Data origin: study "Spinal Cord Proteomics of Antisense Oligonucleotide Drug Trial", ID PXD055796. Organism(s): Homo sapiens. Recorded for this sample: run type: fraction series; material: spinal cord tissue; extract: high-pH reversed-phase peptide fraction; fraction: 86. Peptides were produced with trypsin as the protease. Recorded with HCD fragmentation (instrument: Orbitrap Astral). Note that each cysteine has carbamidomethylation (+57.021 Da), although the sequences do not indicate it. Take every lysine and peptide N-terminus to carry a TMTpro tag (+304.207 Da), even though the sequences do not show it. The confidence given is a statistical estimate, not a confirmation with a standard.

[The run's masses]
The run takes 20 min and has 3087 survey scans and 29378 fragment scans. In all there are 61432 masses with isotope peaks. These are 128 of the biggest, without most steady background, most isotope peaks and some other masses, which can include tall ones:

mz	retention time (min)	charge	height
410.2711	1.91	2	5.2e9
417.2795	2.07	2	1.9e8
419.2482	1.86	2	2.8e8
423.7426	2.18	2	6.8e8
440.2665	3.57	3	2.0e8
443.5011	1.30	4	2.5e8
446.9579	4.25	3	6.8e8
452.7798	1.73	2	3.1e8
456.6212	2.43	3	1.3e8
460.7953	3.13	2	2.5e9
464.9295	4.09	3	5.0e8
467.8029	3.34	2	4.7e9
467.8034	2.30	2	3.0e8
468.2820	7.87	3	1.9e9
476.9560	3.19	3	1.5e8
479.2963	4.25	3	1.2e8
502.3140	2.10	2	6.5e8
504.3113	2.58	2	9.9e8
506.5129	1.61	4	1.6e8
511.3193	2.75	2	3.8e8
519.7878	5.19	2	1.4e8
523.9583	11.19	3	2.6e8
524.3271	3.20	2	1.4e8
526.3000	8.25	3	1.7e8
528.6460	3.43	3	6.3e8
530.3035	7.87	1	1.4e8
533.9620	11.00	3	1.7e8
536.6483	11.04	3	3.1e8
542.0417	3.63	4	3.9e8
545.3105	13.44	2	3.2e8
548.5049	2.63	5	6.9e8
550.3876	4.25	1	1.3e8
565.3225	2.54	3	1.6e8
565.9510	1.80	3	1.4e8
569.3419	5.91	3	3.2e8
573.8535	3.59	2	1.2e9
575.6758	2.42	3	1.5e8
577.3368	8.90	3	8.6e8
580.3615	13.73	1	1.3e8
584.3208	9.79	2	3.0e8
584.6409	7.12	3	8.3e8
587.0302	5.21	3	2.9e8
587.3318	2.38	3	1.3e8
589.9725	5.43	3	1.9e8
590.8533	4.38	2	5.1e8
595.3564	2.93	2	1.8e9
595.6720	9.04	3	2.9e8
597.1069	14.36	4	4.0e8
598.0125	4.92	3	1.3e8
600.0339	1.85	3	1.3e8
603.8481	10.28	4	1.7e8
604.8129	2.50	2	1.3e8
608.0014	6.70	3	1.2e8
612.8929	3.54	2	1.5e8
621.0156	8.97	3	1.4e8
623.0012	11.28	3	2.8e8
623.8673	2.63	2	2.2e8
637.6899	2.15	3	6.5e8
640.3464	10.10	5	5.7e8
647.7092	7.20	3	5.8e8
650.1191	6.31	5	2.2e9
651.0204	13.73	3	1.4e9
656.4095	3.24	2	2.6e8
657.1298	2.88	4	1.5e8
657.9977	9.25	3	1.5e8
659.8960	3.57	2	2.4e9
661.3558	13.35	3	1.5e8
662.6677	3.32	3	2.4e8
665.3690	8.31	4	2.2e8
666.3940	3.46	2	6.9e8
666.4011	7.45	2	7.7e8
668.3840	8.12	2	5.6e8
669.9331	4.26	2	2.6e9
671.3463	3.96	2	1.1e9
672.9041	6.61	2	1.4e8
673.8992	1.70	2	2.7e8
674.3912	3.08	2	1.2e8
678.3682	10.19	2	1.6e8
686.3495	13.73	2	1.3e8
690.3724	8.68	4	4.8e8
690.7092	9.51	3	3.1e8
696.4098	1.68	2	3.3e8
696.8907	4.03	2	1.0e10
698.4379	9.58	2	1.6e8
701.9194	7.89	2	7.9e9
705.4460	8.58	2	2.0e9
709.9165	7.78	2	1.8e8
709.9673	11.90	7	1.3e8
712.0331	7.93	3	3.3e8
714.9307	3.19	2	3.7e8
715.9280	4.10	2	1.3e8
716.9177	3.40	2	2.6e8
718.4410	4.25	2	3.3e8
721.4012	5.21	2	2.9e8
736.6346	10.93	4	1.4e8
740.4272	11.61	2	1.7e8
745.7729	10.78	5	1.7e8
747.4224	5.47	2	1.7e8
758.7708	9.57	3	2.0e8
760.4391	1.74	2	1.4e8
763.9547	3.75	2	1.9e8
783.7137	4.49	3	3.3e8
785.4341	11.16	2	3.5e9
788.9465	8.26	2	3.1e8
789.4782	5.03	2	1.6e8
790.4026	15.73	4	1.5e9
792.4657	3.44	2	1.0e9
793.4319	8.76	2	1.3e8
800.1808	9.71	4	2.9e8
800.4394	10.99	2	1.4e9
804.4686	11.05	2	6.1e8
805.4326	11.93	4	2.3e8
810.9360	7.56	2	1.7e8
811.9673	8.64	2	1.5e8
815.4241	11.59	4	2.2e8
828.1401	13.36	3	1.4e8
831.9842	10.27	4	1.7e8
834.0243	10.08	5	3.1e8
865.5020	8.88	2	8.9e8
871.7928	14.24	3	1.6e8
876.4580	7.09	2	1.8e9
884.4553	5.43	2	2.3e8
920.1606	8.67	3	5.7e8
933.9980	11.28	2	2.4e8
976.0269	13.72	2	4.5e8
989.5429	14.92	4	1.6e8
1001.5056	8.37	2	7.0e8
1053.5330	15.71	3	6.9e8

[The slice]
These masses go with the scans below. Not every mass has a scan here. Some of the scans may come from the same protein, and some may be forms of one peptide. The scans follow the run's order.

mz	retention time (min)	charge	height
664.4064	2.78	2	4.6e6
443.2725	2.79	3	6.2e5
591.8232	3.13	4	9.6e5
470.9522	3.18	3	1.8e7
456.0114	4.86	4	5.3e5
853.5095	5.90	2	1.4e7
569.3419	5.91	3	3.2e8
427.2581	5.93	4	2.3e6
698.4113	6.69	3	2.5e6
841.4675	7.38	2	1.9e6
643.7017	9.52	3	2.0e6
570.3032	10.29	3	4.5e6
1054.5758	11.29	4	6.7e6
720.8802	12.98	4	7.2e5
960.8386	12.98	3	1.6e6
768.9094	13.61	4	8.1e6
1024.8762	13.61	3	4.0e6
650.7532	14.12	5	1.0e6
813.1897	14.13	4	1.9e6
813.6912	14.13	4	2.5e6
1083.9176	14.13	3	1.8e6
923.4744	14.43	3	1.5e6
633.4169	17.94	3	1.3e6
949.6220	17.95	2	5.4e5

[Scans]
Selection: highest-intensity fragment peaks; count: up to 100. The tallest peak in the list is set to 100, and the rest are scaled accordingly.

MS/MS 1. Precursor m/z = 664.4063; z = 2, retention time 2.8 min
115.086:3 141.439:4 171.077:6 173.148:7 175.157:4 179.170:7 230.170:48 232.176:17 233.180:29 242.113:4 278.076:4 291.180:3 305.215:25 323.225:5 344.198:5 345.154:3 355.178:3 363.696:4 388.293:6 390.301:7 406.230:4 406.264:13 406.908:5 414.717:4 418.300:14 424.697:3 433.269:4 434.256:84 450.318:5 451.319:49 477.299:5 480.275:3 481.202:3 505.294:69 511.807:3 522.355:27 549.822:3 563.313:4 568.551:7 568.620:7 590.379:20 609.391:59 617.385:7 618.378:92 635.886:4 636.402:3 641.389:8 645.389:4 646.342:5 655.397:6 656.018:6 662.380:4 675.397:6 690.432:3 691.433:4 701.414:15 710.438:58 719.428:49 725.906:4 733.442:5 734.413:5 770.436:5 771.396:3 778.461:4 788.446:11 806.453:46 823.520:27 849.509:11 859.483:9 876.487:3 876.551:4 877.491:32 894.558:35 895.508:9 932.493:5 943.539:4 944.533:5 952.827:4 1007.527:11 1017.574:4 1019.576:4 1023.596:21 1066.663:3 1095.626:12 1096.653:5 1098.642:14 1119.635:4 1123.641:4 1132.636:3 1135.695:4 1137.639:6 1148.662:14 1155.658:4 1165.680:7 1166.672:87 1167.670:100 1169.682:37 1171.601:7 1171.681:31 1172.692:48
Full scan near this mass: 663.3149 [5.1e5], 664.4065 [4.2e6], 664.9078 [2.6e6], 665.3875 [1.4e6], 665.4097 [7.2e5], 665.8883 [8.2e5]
Identified fragments: y1+ +K (451.319) | y2+ +A (522.355) | y3+ +S (609.391) | y4+ +T (710.438) | y5+ +L (823.520) | y6+ +A (894.558) | b1+ +E (434.256) | b2+ +A (505.294) | b3+ +L (618.378) | b4+ +T (719.428) | b5+ +S (806.453) | b6+ +A (877.491) | y6-H2O+ (876.551) | b4-H2O+ (701.414) | b5-H2O+ (788.446) | b6-H2O+ (859.483) | a1+ (406.264) | a2+ (477.299) | a3+ (590.379) | a4+ (691.433) | a5+ (778.461) | p-H2O++ (655.397) | tag ion (305.215)
Peptide: EALTSAK
Confidence in the match: very strong
Source protein: Gelsolin (GSN, P06396)

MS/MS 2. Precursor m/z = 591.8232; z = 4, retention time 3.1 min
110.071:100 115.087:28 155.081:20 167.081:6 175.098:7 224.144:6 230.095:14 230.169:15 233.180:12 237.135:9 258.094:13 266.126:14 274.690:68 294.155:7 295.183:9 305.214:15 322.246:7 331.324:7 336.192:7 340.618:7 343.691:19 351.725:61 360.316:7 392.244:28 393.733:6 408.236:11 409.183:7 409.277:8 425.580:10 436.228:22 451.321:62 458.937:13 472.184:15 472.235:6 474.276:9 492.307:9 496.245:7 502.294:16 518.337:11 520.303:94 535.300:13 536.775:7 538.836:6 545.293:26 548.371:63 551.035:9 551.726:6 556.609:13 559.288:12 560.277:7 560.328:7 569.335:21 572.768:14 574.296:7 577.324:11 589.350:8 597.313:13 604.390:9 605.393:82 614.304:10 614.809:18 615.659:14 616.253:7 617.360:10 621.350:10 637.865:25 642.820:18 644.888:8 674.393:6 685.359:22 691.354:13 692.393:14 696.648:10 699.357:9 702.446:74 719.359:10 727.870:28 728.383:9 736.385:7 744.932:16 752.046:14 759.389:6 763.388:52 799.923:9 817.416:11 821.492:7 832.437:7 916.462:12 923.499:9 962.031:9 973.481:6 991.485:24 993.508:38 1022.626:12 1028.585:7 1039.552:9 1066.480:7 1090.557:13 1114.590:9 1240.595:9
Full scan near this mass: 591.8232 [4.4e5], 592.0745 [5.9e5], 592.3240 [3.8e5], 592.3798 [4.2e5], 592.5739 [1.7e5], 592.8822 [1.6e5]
Identified fragments: y1+ +K (451.321) | y2+ +P (548.371) | y2++ (274.690) | y3+ +G (605.393) | y4+ +P (702.446) | y4++ (351.725) | y9++ (569.335) | y10++ +H (637.865) | y10+++ (425.580) | y15+++ (615.659) | b1+ +S (392.244) | b2+ +Q (520.303) | b3+ +P (617.360) | b6+ +CVD (991.485) | b7+ +V (1090.557) | b8++ +H (614.304) | b9++ +G (642.820) | b10++ +L (699.357) | b11++ +G (727.870) | b12++ +A (763.388) | b2-H2O+ (502.294) | b4-H2O+ (759.389) | b6-H2O+ (973.481) | b11-NH3++ (719.359) | a2+ (492.307) | int(PG) (155.081) | int(VH) (237.135) | int(GAH) (266.126) | int(VHG) (294.155) | int(DVHG) (409.183) | int(PCVD) (472.184) | immonium H (110.071) | tag ion (305.214)
Peptide: SQPCVDVHGLGAHPGPK
Confidence in the match: very strong
Source protein: Junctional cadherin 5-associated protein (JCAD, Q9P266)

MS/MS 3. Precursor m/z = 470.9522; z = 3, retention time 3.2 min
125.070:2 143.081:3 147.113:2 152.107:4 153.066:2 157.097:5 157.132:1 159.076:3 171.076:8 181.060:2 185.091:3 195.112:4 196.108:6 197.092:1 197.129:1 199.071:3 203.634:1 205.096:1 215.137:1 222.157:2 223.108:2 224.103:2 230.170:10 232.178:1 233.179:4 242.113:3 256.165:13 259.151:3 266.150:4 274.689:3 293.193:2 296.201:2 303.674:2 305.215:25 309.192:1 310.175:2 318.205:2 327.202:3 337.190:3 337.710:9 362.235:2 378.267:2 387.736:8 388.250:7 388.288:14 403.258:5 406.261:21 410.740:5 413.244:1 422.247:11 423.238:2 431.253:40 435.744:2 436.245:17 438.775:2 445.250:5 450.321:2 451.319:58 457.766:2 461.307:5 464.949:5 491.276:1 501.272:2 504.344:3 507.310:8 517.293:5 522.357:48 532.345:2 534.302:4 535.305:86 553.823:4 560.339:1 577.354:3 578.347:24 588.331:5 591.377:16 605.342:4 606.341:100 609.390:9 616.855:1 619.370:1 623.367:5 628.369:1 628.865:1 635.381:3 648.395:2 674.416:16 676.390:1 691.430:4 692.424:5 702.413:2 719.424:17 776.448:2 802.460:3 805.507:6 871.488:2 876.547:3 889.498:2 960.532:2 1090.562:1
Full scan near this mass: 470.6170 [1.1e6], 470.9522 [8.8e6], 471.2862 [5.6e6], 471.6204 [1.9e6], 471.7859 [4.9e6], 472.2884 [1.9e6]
Compared with scan 1, the neutral mass is about 83.04 Da heavier. Shared peaks include that scan's y1+ and y2+. Moved by the same mass: that scan's b5+ to 889.498 (b6+ here), b6+ to 960.532 (b7+ here), y3+ to 692.424 (y4+ here).
Identified fragments: y1+ +K (451.319) | y2+ +A (522.357) | y3+ +S[-18.0106] (591.377) | y4+ +T (692.424) | y5+ +L (805.507) | y5++ (403.258) | y6+ +A (876.547) | y6++ (438.775) | b1+ +T (406.261) | b2+ +E (535.305) | b3+ +A (606.341) | b4+ +L (719.424) | b6+ +TS[-18.0106] (889.498) | b7+ +A (960.532) | y2-H2O+ (504.344) | y4-H2O+ (674.416) | y4-H2O++ (337.710) | b2-H2O+ (517.293) | b3-H2O+ (588.331) | b5-H2O+ (802.460) | b6-H2O+ (871.488) | a1+ (378.267) | a2+ (507.310) | a3+ (578.347) | a4+ (691.430) | p-H2O+++ (464.949) | int(TS[-18.0106]-CO) (143.081) | int(TS[-18.0106]-H2O) (153.066) | int(TS[-18.0106]) (171.076) | int(LT-H2O) (197.129) | int(LT) (215.137) | int(TS[-18.0106]A-H2O) (224.103) | int(TS[-18.0106]A) (242.113) | tag ion (305.215)
Peptide: TEALTS[-18.0106]AK
Confidence in the match: weak
Other contenders: TEALT[-18.0106]SAK (very weak)
The doubt is over which residue is modified.
Source protein: Gelsolin (GSN, P06396)

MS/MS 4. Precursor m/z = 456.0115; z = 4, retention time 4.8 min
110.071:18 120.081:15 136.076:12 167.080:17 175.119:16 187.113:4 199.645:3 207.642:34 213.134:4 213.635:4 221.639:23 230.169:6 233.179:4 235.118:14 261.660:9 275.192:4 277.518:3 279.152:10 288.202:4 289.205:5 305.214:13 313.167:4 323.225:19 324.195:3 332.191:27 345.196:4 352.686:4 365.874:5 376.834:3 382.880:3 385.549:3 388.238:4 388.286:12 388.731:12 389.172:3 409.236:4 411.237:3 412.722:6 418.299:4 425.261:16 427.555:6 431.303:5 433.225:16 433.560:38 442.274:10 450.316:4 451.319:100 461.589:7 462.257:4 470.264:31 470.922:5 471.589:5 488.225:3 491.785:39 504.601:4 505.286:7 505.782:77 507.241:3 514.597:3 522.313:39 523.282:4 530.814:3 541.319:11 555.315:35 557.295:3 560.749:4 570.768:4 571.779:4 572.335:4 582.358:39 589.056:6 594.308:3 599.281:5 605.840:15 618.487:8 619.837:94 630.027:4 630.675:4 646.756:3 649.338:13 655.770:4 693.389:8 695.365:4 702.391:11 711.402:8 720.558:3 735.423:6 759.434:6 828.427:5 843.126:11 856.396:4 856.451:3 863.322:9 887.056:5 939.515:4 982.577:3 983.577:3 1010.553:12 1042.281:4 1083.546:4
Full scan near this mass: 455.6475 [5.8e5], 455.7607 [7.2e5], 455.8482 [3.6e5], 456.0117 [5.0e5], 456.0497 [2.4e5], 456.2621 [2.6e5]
Identified fragments: y1+ +K (451.319) | y2+ +M (582.358) | y3+ +E (711.402) | b3++ +RSD (332.191) | b4++ +L (388.731) | b5+ +Y (939.515) | b5++ (470.264) | b6+ +A (1010.553) | b6++ (505.782) | b7++ +V (555.315) | b8++ +E (619.837) | y3-H2O+ (693.389) | b4-NH3+ (759.434) | immonium Y (136.076) | tag ion (305.214)
Peptide: RSDLYAVEMK with an M+1 precursor
Confidence in the match: very strong
Source protein: Omega-amidase NIT2 (NIT2, Q9NQR4)

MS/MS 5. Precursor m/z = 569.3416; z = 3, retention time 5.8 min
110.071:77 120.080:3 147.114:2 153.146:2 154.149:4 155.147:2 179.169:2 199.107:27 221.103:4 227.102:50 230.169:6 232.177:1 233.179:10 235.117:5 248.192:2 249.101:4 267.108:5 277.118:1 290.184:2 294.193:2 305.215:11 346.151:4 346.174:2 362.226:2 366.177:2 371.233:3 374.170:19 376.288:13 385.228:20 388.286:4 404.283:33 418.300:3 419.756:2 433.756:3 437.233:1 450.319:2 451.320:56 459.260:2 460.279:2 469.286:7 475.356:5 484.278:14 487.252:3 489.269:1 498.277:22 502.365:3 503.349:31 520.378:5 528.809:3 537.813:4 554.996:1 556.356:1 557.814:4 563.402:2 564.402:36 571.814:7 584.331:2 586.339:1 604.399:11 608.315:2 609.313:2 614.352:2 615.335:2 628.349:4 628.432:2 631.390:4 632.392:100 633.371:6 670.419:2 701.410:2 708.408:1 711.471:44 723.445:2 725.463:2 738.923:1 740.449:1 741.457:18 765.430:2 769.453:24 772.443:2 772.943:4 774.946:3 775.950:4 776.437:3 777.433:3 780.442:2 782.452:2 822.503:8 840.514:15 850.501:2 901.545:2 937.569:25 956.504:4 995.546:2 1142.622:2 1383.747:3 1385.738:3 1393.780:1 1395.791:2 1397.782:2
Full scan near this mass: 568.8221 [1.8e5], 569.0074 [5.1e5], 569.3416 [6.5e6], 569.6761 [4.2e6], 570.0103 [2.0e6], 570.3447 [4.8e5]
Identified fragments: y1+ +K (451.320) | y2+ +L (564.402) | y3+ +F (711.471) | y4+ +E (840.514) | y5+ +P (937.569) | y5++ (469.286) | y6++ +H (537.813) | b1+ +V (404.283) | b2+ +V (503.349) | b3+ +E (632.392) | b4+ +H (769.453) | b4++ (385.228) | b5++ +P (433.756) | b6+ +E (995.546) | b6++ (498.277) | b7+ +F (1142.622) | b7++ (571.814) | b8++ +L (628.349) | y4-H2O+ (822.503) | y5-H2O++ (460.279) | y6-H2O++ (528.809) | b6-H2O++ (489.269) | a1+ (376.288) | a2+ (475.356) | a3+ (604.399) | a4+ (741.457) | int(PE-CO) (199.107) | int(PE) (227.102) | int(HP) (235.117) | int(EH) (267.108) | int(EF) (277.118) | int(VEH) (366.177) | int(PEF) (374.170) | int(PEFL) (487.252) | immonium H (110.071) | immonium F (120.080) | tag ion (305.215)
Peptide: VVEHPEFLK
Confidence in the match: very strong
Source protein: Gelsolin (GSN, P06396)

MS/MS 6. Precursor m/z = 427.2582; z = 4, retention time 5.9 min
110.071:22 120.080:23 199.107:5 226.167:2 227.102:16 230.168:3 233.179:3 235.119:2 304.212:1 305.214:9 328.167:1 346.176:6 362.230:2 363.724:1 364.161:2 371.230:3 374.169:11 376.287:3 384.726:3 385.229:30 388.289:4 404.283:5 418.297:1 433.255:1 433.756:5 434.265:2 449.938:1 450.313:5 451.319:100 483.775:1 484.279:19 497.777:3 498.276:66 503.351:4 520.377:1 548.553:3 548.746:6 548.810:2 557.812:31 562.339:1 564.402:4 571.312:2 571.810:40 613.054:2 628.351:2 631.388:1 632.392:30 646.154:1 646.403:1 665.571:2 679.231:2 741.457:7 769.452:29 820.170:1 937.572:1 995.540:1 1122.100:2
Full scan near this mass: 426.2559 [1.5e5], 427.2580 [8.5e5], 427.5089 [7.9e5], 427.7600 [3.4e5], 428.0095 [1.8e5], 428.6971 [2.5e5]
Same neutral mass as scan 5, in a different charge state and at about the same time. Recurring here: that scan's b5++, b6+, b6++, b7++, b8++, y1+, y2+ and y5+.
Identified fragments: y1+ +K (451.319) | y2+ +L (564.402) | y5+ +PEF (937.572) | b1+ +V (404.283) | b2+ +V (503.351) | b3+ +E (632.392) | b4+ +H (769.452) | b4++ (385.229) | b5++ +P (433.756) | b6+ +E (995.540) | b6++ (498.276) | b7++ +F (571.810) | b8++ +L (628.351) | a1+ (376.287) | a4+ (741.457) | int(PE-CO) (199.107) | int(PE) (227.102) | int(HP) (235.119) | int(EHP) (364.161) | int(PEF) (374.169) | immonium H (110.071) | immonium F (120.080) | tag ion (305.214)
Peptide: VVEHPEFLK
Confidence in the match: very strong
Source protein: Gelsolin (GSN, P06396)

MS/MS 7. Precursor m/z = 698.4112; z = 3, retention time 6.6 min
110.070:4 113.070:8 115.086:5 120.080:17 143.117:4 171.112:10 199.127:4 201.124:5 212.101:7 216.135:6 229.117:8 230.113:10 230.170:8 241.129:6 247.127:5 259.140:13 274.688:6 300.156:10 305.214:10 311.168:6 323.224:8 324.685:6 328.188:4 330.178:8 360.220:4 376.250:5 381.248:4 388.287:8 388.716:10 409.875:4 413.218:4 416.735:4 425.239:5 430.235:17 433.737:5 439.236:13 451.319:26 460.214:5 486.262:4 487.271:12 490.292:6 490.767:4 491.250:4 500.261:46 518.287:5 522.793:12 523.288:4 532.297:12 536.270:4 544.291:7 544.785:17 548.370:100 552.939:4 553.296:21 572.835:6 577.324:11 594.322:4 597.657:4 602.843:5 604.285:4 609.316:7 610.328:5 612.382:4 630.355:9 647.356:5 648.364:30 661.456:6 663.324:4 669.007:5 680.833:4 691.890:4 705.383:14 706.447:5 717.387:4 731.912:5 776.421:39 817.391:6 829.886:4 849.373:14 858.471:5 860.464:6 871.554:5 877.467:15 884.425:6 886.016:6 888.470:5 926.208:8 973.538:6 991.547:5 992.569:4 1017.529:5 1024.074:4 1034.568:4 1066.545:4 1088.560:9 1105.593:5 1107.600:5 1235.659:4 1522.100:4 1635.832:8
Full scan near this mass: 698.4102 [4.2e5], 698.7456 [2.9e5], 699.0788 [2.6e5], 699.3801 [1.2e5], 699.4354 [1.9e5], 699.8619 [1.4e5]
Identified fragments: y1+ +K (451.319) | y2+ +P (548.370) | y2++ (274.688) | y3+ +L (661.456) | b1+ +A (376.250) | b2+ +N (490.292) | b3+ +S (577.324) | b4+ +A (648.364) | b5+ +G (705.383) | b6+ +A (776.421) | b7+ +T (877.467) | b9+ +R[+0.9840]A (1105.593) | b9++ (553.296) | y5-H2O+ (871.554) | b4-H2O+ (630.355) | b8-NH3+ (1017.529) | b9-NH3+ (1088.560) | b9-H2O++ (544.291) | b9-NH3++ (544.785) | b10-NH3++ (594.322) | int(GAT-H2O) (212.101) | int(GAT) (230.113) | int(AVE) (300.156) | int(VEV) (328.188) | int(ATR[+0.9840]) (330.178) | tag ion (305.214)
Peptide: ANSAGATR[+0.9840]AVEVLPK
Confidence in the match: strong
Source protein: Gelsolin (GSN, P06396)

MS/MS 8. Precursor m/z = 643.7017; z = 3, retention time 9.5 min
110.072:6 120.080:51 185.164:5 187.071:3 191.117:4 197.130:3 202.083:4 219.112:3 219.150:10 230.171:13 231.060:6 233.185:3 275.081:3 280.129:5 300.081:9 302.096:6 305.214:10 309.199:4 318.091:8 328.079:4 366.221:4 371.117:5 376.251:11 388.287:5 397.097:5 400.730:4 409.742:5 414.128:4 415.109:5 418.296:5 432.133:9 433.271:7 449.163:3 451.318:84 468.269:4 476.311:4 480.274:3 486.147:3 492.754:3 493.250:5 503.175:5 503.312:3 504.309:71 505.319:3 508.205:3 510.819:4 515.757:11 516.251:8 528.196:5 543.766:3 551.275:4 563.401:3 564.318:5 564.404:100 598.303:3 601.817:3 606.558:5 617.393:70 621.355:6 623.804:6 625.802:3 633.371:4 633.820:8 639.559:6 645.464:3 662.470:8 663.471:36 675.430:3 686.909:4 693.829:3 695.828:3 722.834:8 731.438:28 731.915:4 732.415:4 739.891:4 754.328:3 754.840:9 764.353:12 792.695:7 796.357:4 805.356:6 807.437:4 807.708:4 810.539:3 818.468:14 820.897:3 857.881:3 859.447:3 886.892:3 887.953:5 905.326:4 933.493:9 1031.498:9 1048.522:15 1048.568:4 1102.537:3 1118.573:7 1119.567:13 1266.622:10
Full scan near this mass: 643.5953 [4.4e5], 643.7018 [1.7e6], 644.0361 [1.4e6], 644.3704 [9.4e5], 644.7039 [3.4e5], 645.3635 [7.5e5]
Identified fragments: y1+ +K (451.318) | y2+ +L (564.404) | y3+ +V (663.471) | y4+ +F (810.539) | b1+ +A (376.251) | b2+ +G (433.271) | b3+ +A (504.309) | b4+ +L (617.393) | b5+ +N (731.438) | b6+ +S (818.468) | b7+ +N[+0.9840] (933.493) | b8+ +D (1048.522) | b9+ +A (1119.567) | b10+ +F (1266.622) | y3-H2O+ (645.464) | b8-NH3+ (1031.498) | b9-NH3+ (1102.537) | a3+ (476.311) | int(DA) (187.071) | int(AF-CO) (191.117) | int(NS) (202.083) | int(AF) (219.112) | int(N[+0.9840]D) (231.060) | int(SN[+0.9840]D-H2O) (300.081) | int(N[+0.9840]DA) (302.096) | int(SN[+0.9840]D) (318.091) | int(NSN[+0.9840]D) (432.133) | int(N[+0.9840]DAF) (449.163) | immonium F (120.080) | tag ion (305.214)
Peptide: AGALNSN[+0.9840]DAFVLK
Confidence in the match: very strong
Source protein: Gelsolin (GSN, P06396)

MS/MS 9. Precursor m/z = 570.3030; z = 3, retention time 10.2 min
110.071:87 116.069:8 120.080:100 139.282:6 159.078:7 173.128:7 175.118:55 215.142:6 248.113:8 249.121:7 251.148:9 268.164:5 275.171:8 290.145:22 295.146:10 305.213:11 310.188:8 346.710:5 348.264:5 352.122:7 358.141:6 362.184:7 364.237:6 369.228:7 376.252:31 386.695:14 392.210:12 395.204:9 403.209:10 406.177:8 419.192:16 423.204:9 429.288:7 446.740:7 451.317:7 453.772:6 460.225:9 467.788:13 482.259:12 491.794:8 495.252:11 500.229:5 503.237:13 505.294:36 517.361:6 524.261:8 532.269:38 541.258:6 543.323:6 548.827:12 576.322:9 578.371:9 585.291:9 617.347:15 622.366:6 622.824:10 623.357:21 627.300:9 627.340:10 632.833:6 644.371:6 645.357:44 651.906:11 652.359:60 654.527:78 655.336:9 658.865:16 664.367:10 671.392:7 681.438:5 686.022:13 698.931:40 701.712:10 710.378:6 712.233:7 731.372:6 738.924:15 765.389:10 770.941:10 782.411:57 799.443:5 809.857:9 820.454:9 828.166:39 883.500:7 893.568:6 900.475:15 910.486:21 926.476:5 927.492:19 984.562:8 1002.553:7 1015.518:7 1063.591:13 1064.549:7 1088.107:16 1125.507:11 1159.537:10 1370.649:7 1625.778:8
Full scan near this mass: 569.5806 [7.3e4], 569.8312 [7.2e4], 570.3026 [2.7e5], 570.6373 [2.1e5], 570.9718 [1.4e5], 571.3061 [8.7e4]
Identified fragments: y1+ +R (175.118) | y2+ +D (290.145) | y3+ +E (419.192) | y4+ +I (532.269) | y5+ +L (645.357) | y6+ +H (782.411) | y7+ +Q (910.486) | b1+ +A (376.252) | b2+ +E (505.294) | b3+ +F (652.359) | b4+ +F (799.443) | b5+ +Q (927.492) | b6+ +H (1064.549) | b9++ +LIE (710.378) | y5-H2O+ (627.340) | y6-NH3+ (765.389) | y7-H2O++ (446.740) | b6-NH3++ (524.261) | int(HL) (251.148) | int(FF) (295.146) | int(HLI) (364.237) | int(FFQ) (423.204) | immonium H (110.071) | immonium F (120.080) | tag ion (305.213)
Peptide: AEFFQHLIEDR
Confidence in the match: very strong
Source protein: Protein transport protein Sec24B (SEC24B, O95487)

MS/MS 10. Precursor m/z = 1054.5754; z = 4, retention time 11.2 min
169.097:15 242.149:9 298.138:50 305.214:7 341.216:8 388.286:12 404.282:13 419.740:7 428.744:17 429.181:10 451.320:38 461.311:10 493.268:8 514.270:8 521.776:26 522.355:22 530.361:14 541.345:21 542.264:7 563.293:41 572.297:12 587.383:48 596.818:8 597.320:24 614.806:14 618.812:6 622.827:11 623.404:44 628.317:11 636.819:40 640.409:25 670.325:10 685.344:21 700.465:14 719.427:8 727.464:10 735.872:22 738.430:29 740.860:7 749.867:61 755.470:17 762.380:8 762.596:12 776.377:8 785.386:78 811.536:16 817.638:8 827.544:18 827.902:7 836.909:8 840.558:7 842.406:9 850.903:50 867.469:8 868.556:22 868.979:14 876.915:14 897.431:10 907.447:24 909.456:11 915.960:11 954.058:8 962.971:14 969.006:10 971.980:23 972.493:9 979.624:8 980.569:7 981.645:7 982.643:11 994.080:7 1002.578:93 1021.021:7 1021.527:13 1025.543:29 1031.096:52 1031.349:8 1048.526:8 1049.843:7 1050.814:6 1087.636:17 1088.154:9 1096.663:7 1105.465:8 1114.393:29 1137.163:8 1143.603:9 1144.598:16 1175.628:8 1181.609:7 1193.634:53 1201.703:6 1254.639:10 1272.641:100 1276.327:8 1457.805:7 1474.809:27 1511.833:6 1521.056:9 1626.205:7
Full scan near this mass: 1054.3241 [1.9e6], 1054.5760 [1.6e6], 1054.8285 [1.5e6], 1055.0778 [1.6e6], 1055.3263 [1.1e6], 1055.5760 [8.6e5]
Identified fragments: y1+ +K (451.320) | y2+ +A (522.355) | y3+ +T (623.404) | y4+ +D (738.430) | y5+ +E (867.469) | y7+ +GT (1025.543) | y9+ +PA (1193.634) | y9++ (597.320) | y12+ +PAL (1474.809) | y13++ +K (954.058) | y14++ +P (1002.578) | y15++ +G (1031.096) | y16++ +L (1087.636) | y17++ +V (1137.163) | b1+ +V (404.282) | b2+ +H (541.345) | b3+ +V (640.409) | b5++ +SE (428.744) | b6++ +E (493.268) | b7++ +G (521.776) | b8+ +T (1143.603) | b8++ (572.297) | b9+ +E (1272.641) | b9++ (636.819) | b10++ +P (685.344) | b11++ +E (749.867) | b12++ +A (785.386) | b13++ +M (850.903) | b14++ +L (907.447) | b16++ +QV (1021.021) | y9-H2O+ (1175.628) | y14-NH3++ (994.080) | b5-H2O++ (419.740) | b8-H2O++ (563.293) | b9-H2O+ (1254.639) | b11-H2O++ (740.860) | b12-H2O++ (776.377) | b15-NH3++ (962.971) | int(PA) (169.097) | int(LQ) (242.149) | int(PEA) (298.138) | int(LQV) (341.216) | int(PEAM) (429.181) | int(PK) (530.361) | int(PEAML) (542.264) | int(GPK) (587.383) | int(PEAMLQ) (670.325) | int(LGPK) (700.465) | int(PKPAL) (811.536) | tag ion (305.214) | b16++ M+1 (1021.527) | b8+ M+1 (1144.598)
Peptide: VHVSEEGTEPEAMLQVLGPKPALPAGTEDTAK with an M+1 precursor
Confidence in the match: very strong
Source protein: Gelsolin (GSN, P06396)

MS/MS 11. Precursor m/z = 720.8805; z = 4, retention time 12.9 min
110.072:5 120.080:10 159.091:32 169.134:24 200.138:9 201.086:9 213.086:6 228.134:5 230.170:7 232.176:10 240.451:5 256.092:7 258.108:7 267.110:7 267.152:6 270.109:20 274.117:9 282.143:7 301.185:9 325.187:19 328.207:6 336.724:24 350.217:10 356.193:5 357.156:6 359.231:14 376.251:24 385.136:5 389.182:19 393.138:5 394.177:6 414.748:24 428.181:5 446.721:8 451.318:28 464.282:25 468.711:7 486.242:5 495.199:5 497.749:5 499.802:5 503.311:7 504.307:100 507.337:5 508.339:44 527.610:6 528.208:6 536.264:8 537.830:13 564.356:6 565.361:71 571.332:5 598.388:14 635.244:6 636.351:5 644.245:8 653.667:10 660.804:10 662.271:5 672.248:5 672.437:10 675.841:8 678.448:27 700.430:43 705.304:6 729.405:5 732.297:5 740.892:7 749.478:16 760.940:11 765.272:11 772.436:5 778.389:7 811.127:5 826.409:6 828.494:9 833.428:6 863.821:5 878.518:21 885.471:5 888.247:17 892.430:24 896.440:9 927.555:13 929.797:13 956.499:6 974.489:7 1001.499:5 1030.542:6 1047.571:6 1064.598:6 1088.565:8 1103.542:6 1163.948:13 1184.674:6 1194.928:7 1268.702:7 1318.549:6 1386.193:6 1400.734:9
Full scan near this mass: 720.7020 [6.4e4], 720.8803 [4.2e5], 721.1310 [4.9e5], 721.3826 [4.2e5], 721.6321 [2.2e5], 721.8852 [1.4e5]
Identified fragments: y1+ +K (451.318) | y2+ +G (508.339) | y3+ +G (565.361) | y4+ +L (678.448) | y5+ +A (749.478) | y6+ +E (878.518) | y7+ +W (1064.598) | y9+ +GF (1268.702) | y11++ +PD (740.892) | b1+ +A (376.251) | b2+ +Q (504.307) | b4+ +PV (700.430) | b5+ +Q (828.494) | b6+ +V (927.555) | b9+ +AEG (1184.674) | b11+ +SE (1400.734) | y7-NH3+ (1047.571) | a4+ (672.437) | int(VQ-CO) (200.138) | int(AE) (201.086) | int(PD) (213.086) | int(VQ) (228.134) | int(AEG) (258.108) | int(PDG) (270.109) | int(QPV) (325.187) | int(PDGFWE) (732.297) | immonium F (120.080) | immonium W (159.091)
Peptide: AQPVQVAEGSEPDGFWEALGGK
Confidence in the match: very strong
Source protein: Gelsolin (GSN, P06396)

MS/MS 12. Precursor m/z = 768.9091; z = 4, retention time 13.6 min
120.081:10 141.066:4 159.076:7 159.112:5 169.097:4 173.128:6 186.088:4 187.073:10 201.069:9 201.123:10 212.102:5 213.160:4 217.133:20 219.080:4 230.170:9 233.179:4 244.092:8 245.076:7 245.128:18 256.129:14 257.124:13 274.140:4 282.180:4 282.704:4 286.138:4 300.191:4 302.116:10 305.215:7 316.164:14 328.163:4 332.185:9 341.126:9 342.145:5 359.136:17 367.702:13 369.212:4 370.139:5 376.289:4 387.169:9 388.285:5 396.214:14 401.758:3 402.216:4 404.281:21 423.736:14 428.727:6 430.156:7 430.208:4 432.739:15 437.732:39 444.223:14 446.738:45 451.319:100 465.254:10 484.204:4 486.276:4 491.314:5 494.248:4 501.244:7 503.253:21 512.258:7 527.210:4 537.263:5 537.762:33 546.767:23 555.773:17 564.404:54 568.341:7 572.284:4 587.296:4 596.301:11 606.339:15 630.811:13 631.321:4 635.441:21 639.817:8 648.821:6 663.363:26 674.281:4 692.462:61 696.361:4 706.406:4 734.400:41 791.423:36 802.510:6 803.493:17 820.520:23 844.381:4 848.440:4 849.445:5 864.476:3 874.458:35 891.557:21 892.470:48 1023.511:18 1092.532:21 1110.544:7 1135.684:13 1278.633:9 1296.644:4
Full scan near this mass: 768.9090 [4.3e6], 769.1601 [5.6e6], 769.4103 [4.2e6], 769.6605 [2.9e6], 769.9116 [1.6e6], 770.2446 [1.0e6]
Identified fragments: y1+ +K (451.319) | y2+ +L (564.404) | y2++ (282.704) | y3+ +A (635.441) | y4+ +G (692.462) | y5+ +Q (820.520) | y6+ +A (891.557) | y8+ +PF (1135.684) | y8++ (568.341) | b1+ +V (404.281) | b2+ +S (491.314) | b3+ +N[+0.9840] (606.339) | b4+ +G (663.363) | b5+ +A (734.400) | b6+ +G (791.423) | b7+ +T (892.470) | b8+ +M (1023.511) | b9+ +S (1110.544) | b11+ +VS (1296.644) | y5-NH3+ (803.493) | b7-H2O+ (874.458) | b9-H2O+ (1092.532) | b11-H2O+ (1278.633) | a1+ (376.289) | a5+ (706.406) | a7+ (864.476) | int(GT-H2O) (141.066) | int(GT) (159.076) | int(SL-CO) (173.128) | int(QG) (186.088) | int(MS-H2O) (201.069) | int(SL) (201.123) | int(NP) (212.102) | int(LV) (213.160) | int(PF-CO) (217.133) | int(MS) (219.080) | int(EN) (244.092) | int(DE) (245.076) | int(PF) (245.128) | int(SVS-H2O) (256.129) | int(AQG) (257.124) | int(SVS) (274.140) | int(VSL-H2O) (282.180) | int(VAD) (286.138) | int(VSL) (300.191) | int(PFA) (316.164) | int(AQGA) (328.163) | int(ADEN) (430.156) | int(NPFA) (430.208) | int(PFAQ) (444.223) | int(PFAQG) (501.244) | int(PFAQGA) (572.284) | immonium F (120.081) | tag ion (305.215)
Peptide: VSN[+0.9840]GAGTMSVSLVADENPFAQGALK
Confidence in the match: very strong
Source protein: Gelsolin (GSN, P06396)

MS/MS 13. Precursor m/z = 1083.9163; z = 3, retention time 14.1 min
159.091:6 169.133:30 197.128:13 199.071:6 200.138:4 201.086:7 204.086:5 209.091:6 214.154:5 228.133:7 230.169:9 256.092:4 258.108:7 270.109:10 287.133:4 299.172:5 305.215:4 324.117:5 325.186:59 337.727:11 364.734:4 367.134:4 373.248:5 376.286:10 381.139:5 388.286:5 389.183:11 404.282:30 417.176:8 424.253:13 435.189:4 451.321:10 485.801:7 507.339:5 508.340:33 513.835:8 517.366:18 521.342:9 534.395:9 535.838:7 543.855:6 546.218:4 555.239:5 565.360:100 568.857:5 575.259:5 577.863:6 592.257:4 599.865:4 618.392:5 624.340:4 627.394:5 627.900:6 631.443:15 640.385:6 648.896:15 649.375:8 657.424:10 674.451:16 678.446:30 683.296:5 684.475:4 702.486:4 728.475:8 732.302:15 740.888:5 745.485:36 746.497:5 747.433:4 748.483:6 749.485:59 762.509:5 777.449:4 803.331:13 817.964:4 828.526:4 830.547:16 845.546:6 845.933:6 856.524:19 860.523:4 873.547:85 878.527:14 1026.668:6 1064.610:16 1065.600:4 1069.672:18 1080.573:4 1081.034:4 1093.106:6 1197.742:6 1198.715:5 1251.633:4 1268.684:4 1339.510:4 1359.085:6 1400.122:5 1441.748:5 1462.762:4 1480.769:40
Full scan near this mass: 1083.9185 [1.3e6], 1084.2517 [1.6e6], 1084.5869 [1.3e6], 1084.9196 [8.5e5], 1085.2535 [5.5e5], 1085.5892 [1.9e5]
Against scan 11, the neutral mass is about 369.23 Da heavier. The peaks in common include that scan's y2+, y3+, y4+, y5+, y6+, y7+, y9+ and y11++. Shifted by that mass: scan 11's b1+ to 745.485 (b4+ here), b2+ to 873.547 (b5+ here), b4+ to 1069.672 (b7+ here), b5+ to 1197.742 (b8+ here).
Identified fragments: y1+ +K (451.321) | y2+ +G (508.340) | y3+ +G (565.360) | y4+ +L (678.446) | y5+ +A (749.485) | y6+ +E (878.527) | y7+ +W (1064.610) | y9+ +GF (1268.684) | y11+ +PD (1480.769) | y11++ (740.888) | b1+ +V (404.282) | b2+ +L (517.366) | b3+ +R[+0.9840] (674.451) | b3++ (337.727) | b4+ +A (745.485) | b4++ (373.248) | b5+ +Q (873.547) | b6++ +P (485.801) | b7+ +V (1069.672) | b8+ +Q (1197.742) | b9++ +V (648.896) | b12++ +AEG (777.449) | y6-H2O+ (860.523) | y11-H2O+ (1462.762) | b3-NH3+ (657.424) | b4-NH3+ (728.475) | b4-NH3++ (364.734) | b5-NH3+ (856.524) | b9-NH3++ (640.385) | a1+ (376.286) | a5+ (845.546) | int(PV-CO) (169.133) | int(PV) (197.128) | int(VQ-CO) (200.138) | int(AE) (201.086) | int(VQ) (228.133) | int(AEG) (258.108) | int(PDG) (270.109) | int(QVA) (299.172) | int(QPV) (325.186) | int(PDGF) (417.176) | int(PVQV) (424.253) | int(PDGFWE) (732.302) | immonium W (159.091) | tag ion (305.215)
Peptide: VLR[+0.9840]AQPVQVAEGSEPDGFWEALGGK
Confidence in the match: strong
Source protein: Gelsolin (GSN, P06396)

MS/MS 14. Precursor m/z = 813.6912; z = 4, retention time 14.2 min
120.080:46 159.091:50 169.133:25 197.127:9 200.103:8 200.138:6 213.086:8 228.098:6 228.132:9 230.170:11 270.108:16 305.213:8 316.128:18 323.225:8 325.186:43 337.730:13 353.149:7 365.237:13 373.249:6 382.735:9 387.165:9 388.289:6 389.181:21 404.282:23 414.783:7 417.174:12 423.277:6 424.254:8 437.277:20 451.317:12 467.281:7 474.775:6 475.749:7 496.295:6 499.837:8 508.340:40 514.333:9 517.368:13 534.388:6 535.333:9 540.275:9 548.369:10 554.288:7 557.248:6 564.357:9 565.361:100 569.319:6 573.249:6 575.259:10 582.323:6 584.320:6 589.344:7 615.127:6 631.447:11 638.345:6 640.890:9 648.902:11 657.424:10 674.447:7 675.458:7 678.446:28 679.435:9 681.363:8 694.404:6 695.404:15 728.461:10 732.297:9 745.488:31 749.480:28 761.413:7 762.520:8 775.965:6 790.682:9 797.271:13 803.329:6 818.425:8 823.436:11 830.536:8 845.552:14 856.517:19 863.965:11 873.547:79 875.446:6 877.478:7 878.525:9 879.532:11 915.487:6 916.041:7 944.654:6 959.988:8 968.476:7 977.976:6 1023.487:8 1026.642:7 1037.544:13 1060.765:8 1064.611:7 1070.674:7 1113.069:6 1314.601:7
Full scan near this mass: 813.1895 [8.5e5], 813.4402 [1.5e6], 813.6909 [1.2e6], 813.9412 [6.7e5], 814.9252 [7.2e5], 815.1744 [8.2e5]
Identified fragments: y1+ +K (451.317) | y2+ +G (508.340) | y3+ +G (565.361) | y4+ +L (678.446) | y5+ +A (749.480) | y6+ +E (878.525) | y7+ +W (1064.611) | b1+ +V (404.282) | b2+ +L (517.368) | b5+ +RAQ[+0.9840] (873.547) | b5++ (437.277) | b7++ +PV (535.333) | b9++ +QV (648.902) | y16-H2O++ (968.476) | b5-NH3+ (856.517) | a5+ (845.552) | int(LGG) (228.132) | int(PDG) (270.108) | int(PVQ) (325.186) | int(WEA) (387.165) | int(PDGF) (417.174) | int(PVQV) (424.254) | int(PDGFWE) (732.297) | immonium F (120.080) | immonium W (159.091) | tag ion (305.213) | y6+ M+1 (879.532)
Peptide: VLRAQ[+0.9840]PVQVAEGSEPDGFWEALGGK with an M+2 precursor
Confidence in the match: strong
Source protein: Gelsolin (GSN, P06396)

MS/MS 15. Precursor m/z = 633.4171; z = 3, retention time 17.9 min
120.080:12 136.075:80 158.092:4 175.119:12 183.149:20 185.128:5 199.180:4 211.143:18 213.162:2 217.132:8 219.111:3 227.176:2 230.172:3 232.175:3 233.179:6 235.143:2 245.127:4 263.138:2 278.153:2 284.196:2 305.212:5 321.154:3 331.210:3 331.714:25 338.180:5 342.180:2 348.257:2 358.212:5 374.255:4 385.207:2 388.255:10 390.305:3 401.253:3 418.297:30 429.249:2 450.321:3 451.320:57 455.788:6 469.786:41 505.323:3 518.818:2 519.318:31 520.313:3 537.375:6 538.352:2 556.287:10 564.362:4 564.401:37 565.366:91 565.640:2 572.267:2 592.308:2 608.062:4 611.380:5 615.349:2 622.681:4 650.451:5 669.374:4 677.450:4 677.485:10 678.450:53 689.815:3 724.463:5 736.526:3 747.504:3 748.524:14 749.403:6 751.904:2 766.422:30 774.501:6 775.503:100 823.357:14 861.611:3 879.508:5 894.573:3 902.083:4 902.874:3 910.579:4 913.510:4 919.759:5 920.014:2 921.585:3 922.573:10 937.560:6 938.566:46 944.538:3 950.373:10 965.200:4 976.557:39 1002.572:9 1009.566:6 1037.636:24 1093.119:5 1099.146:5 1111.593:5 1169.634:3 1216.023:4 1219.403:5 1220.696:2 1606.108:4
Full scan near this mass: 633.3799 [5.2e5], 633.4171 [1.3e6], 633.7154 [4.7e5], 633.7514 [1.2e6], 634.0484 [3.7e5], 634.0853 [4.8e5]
Identified fragments: y1+ +K (451.320) | y2+ +L (564.401) | y3+ +L (677.485) | y4+ +A (748.524) | y5+ +L (861.611) | b1+ +L (418.297) | b2+ +F (565.366) | b4+ +PL (775.503) | b5+ +Y (938.566) | b6+ +V (1037.636) | a1+ (390.305) | a2+ (537.375) | a4+ (747.504) | int(PL-CO) (183.149) | int(LA) (185.128) | int(LL-CO) (199.180) | int(PL) (211.143) | int(VL) (213.162) | int(FP-CO) (217.132) | int(LL) (227.176) | int(YV-CO) (235.143) | int(FP) (245.127) | int(YV) (263.138) | int(VLA) (284.196) | int(FPL) (358.212) | immonium F (120.080) | immonium Y (136.075) | tag ion (305.212)
Peptide: LFPLYVLALLK
Confidence in the match: very strong
Source protein: Protein transport protein Sec24B (SEC24B, O95487)

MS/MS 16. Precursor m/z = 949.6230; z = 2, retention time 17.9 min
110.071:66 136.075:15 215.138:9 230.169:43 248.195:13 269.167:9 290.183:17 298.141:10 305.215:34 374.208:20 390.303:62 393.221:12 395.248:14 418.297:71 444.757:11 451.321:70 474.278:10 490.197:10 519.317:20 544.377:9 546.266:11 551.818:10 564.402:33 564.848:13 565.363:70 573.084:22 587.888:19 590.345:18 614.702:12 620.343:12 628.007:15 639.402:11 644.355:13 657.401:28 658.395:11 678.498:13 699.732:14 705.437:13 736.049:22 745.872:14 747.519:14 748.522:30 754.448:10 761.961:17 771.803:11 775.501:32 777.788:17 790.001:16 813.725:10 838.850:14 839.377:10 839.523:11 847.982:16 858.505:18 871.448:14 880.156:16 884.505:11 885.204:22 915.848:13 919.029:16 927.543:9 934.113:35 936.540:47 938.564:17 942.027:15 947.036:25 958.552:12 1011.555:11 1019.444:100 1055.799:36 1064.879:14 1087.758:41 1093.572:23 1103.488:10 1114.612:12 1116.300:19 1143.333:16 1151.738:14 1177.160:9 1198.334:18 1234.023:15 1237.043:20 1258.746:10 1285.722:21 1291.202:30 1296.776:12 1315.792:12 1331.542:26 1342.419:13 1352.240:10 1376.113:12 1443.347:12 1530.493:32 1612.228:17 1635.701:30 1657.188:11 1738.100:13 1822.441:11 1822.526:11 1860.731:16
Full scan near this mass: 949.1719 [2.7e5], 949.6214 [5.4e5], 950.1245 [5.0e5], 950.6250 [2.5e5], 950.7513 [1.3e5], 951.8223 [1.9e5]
The same neutral mass as scan 15, at another charge and at about the same time. Recurring here: that scan's b1+, b2+, b4+, b5+, y1+, y2+ and y4+.
Identified fragments: y1+ +K (451.321) | y2+ +L (564.402) | y4+ +AL (748.522) | b1+ +L (418.297) | b2+ +F (565.363) | b4+ +PL (775.501) | b5+ +Y (938.564) | a1+ (390.303) | immonium Y (136.075) | tag ion (305.215)
Peptide: LFPLYVLALLK
Confidence in the match: very strong
Source protein: Protein transport protein Sec24B (SEC24B, O95487)

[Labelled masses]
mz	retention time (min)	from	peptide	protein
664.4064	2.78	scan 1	EALTSAK	GSN
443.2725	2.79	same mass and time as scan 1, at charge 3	EALTSAK	GSN
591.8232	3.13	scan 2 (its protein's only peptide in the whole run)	SQPCVDVHGLGAHPGPK	JCAD (rests on one peptide)
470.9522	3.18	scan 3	TEALTS[-18.0106]AK (site uncertain)	GSN
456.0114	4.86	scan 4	RSDLYAVEMK with an M+1 precursor	NIT2
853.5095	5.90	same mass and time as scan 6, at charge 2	VVEHPEFLK	GSN
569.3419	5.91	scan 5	VVEHPEFLK	GSN
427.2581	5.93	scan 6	VVEHPEFLK	GSN
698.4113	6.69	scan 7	ANSAGATR[+0.9840]AVEVLPK	GSN
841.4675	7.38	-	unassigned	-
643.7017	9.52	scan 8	AGALNSN[+0.9840]DAFVLK	GSN
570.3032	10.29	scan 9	AEFFQHLIEDR	SEC24B
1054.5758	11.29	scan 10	VHVSEEGTEPEAMLQVLGPKPALPAGTEDTAK with an M+1 precursor	GSN
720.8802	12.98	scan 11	AQPVQVAEGSEPDGFWEALGGK	GSN
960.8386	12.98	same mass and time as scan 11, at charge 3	AQPVQVAEGSEPDGFWEALGGK	GSN
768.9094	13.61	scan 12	VSN[+0.9840]GAGTMSVSLVADENPFAQGALK	GSN
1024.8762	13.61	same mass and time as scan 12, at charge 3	VSN[+0.9840]GAGTMSVSLVADENPFAQGALK	GSN
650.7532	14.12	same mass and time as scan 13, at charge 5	VLR[+0.9840]AQPVQVAEGSEPDGFWEALGGK	GSN
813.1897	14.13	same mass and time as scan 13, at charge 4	VLR[+0.9840]AQPVQVAEGSEPDGFWEALGGK	GSN
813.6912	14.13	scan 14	VLRAQ[+0.9840]PVQVAEGSEPDGFWEALGGK with an M+2 precursor	GSN
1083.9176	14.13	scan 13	VLR[+0.9840]AQPVQVAEGSEPDGFWEALGGK	GSN
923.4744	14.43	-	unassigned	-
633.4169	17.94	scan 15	LFPLYVLALLK	SEC24B
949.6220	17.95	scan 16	LFPLYVLALLK	SEC24B

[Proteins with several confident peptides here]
- Scans 1, 3, 5, 6, 7, 8, 10, 11, 12, 13 and 14: 9 peptides of Gelsolin (GSN, P06396). These scans cover residues 53-61, 258-289, 303-327, 570-597, 624-648 and 721-728 of its 782 residues.
- Scans 9, 15 and 16: 2 peptides of Protein transport protein Sec24B (SEC24B, O95487). These scans cover residues 1073-1083 and 1238-1248 of its 1268 residues.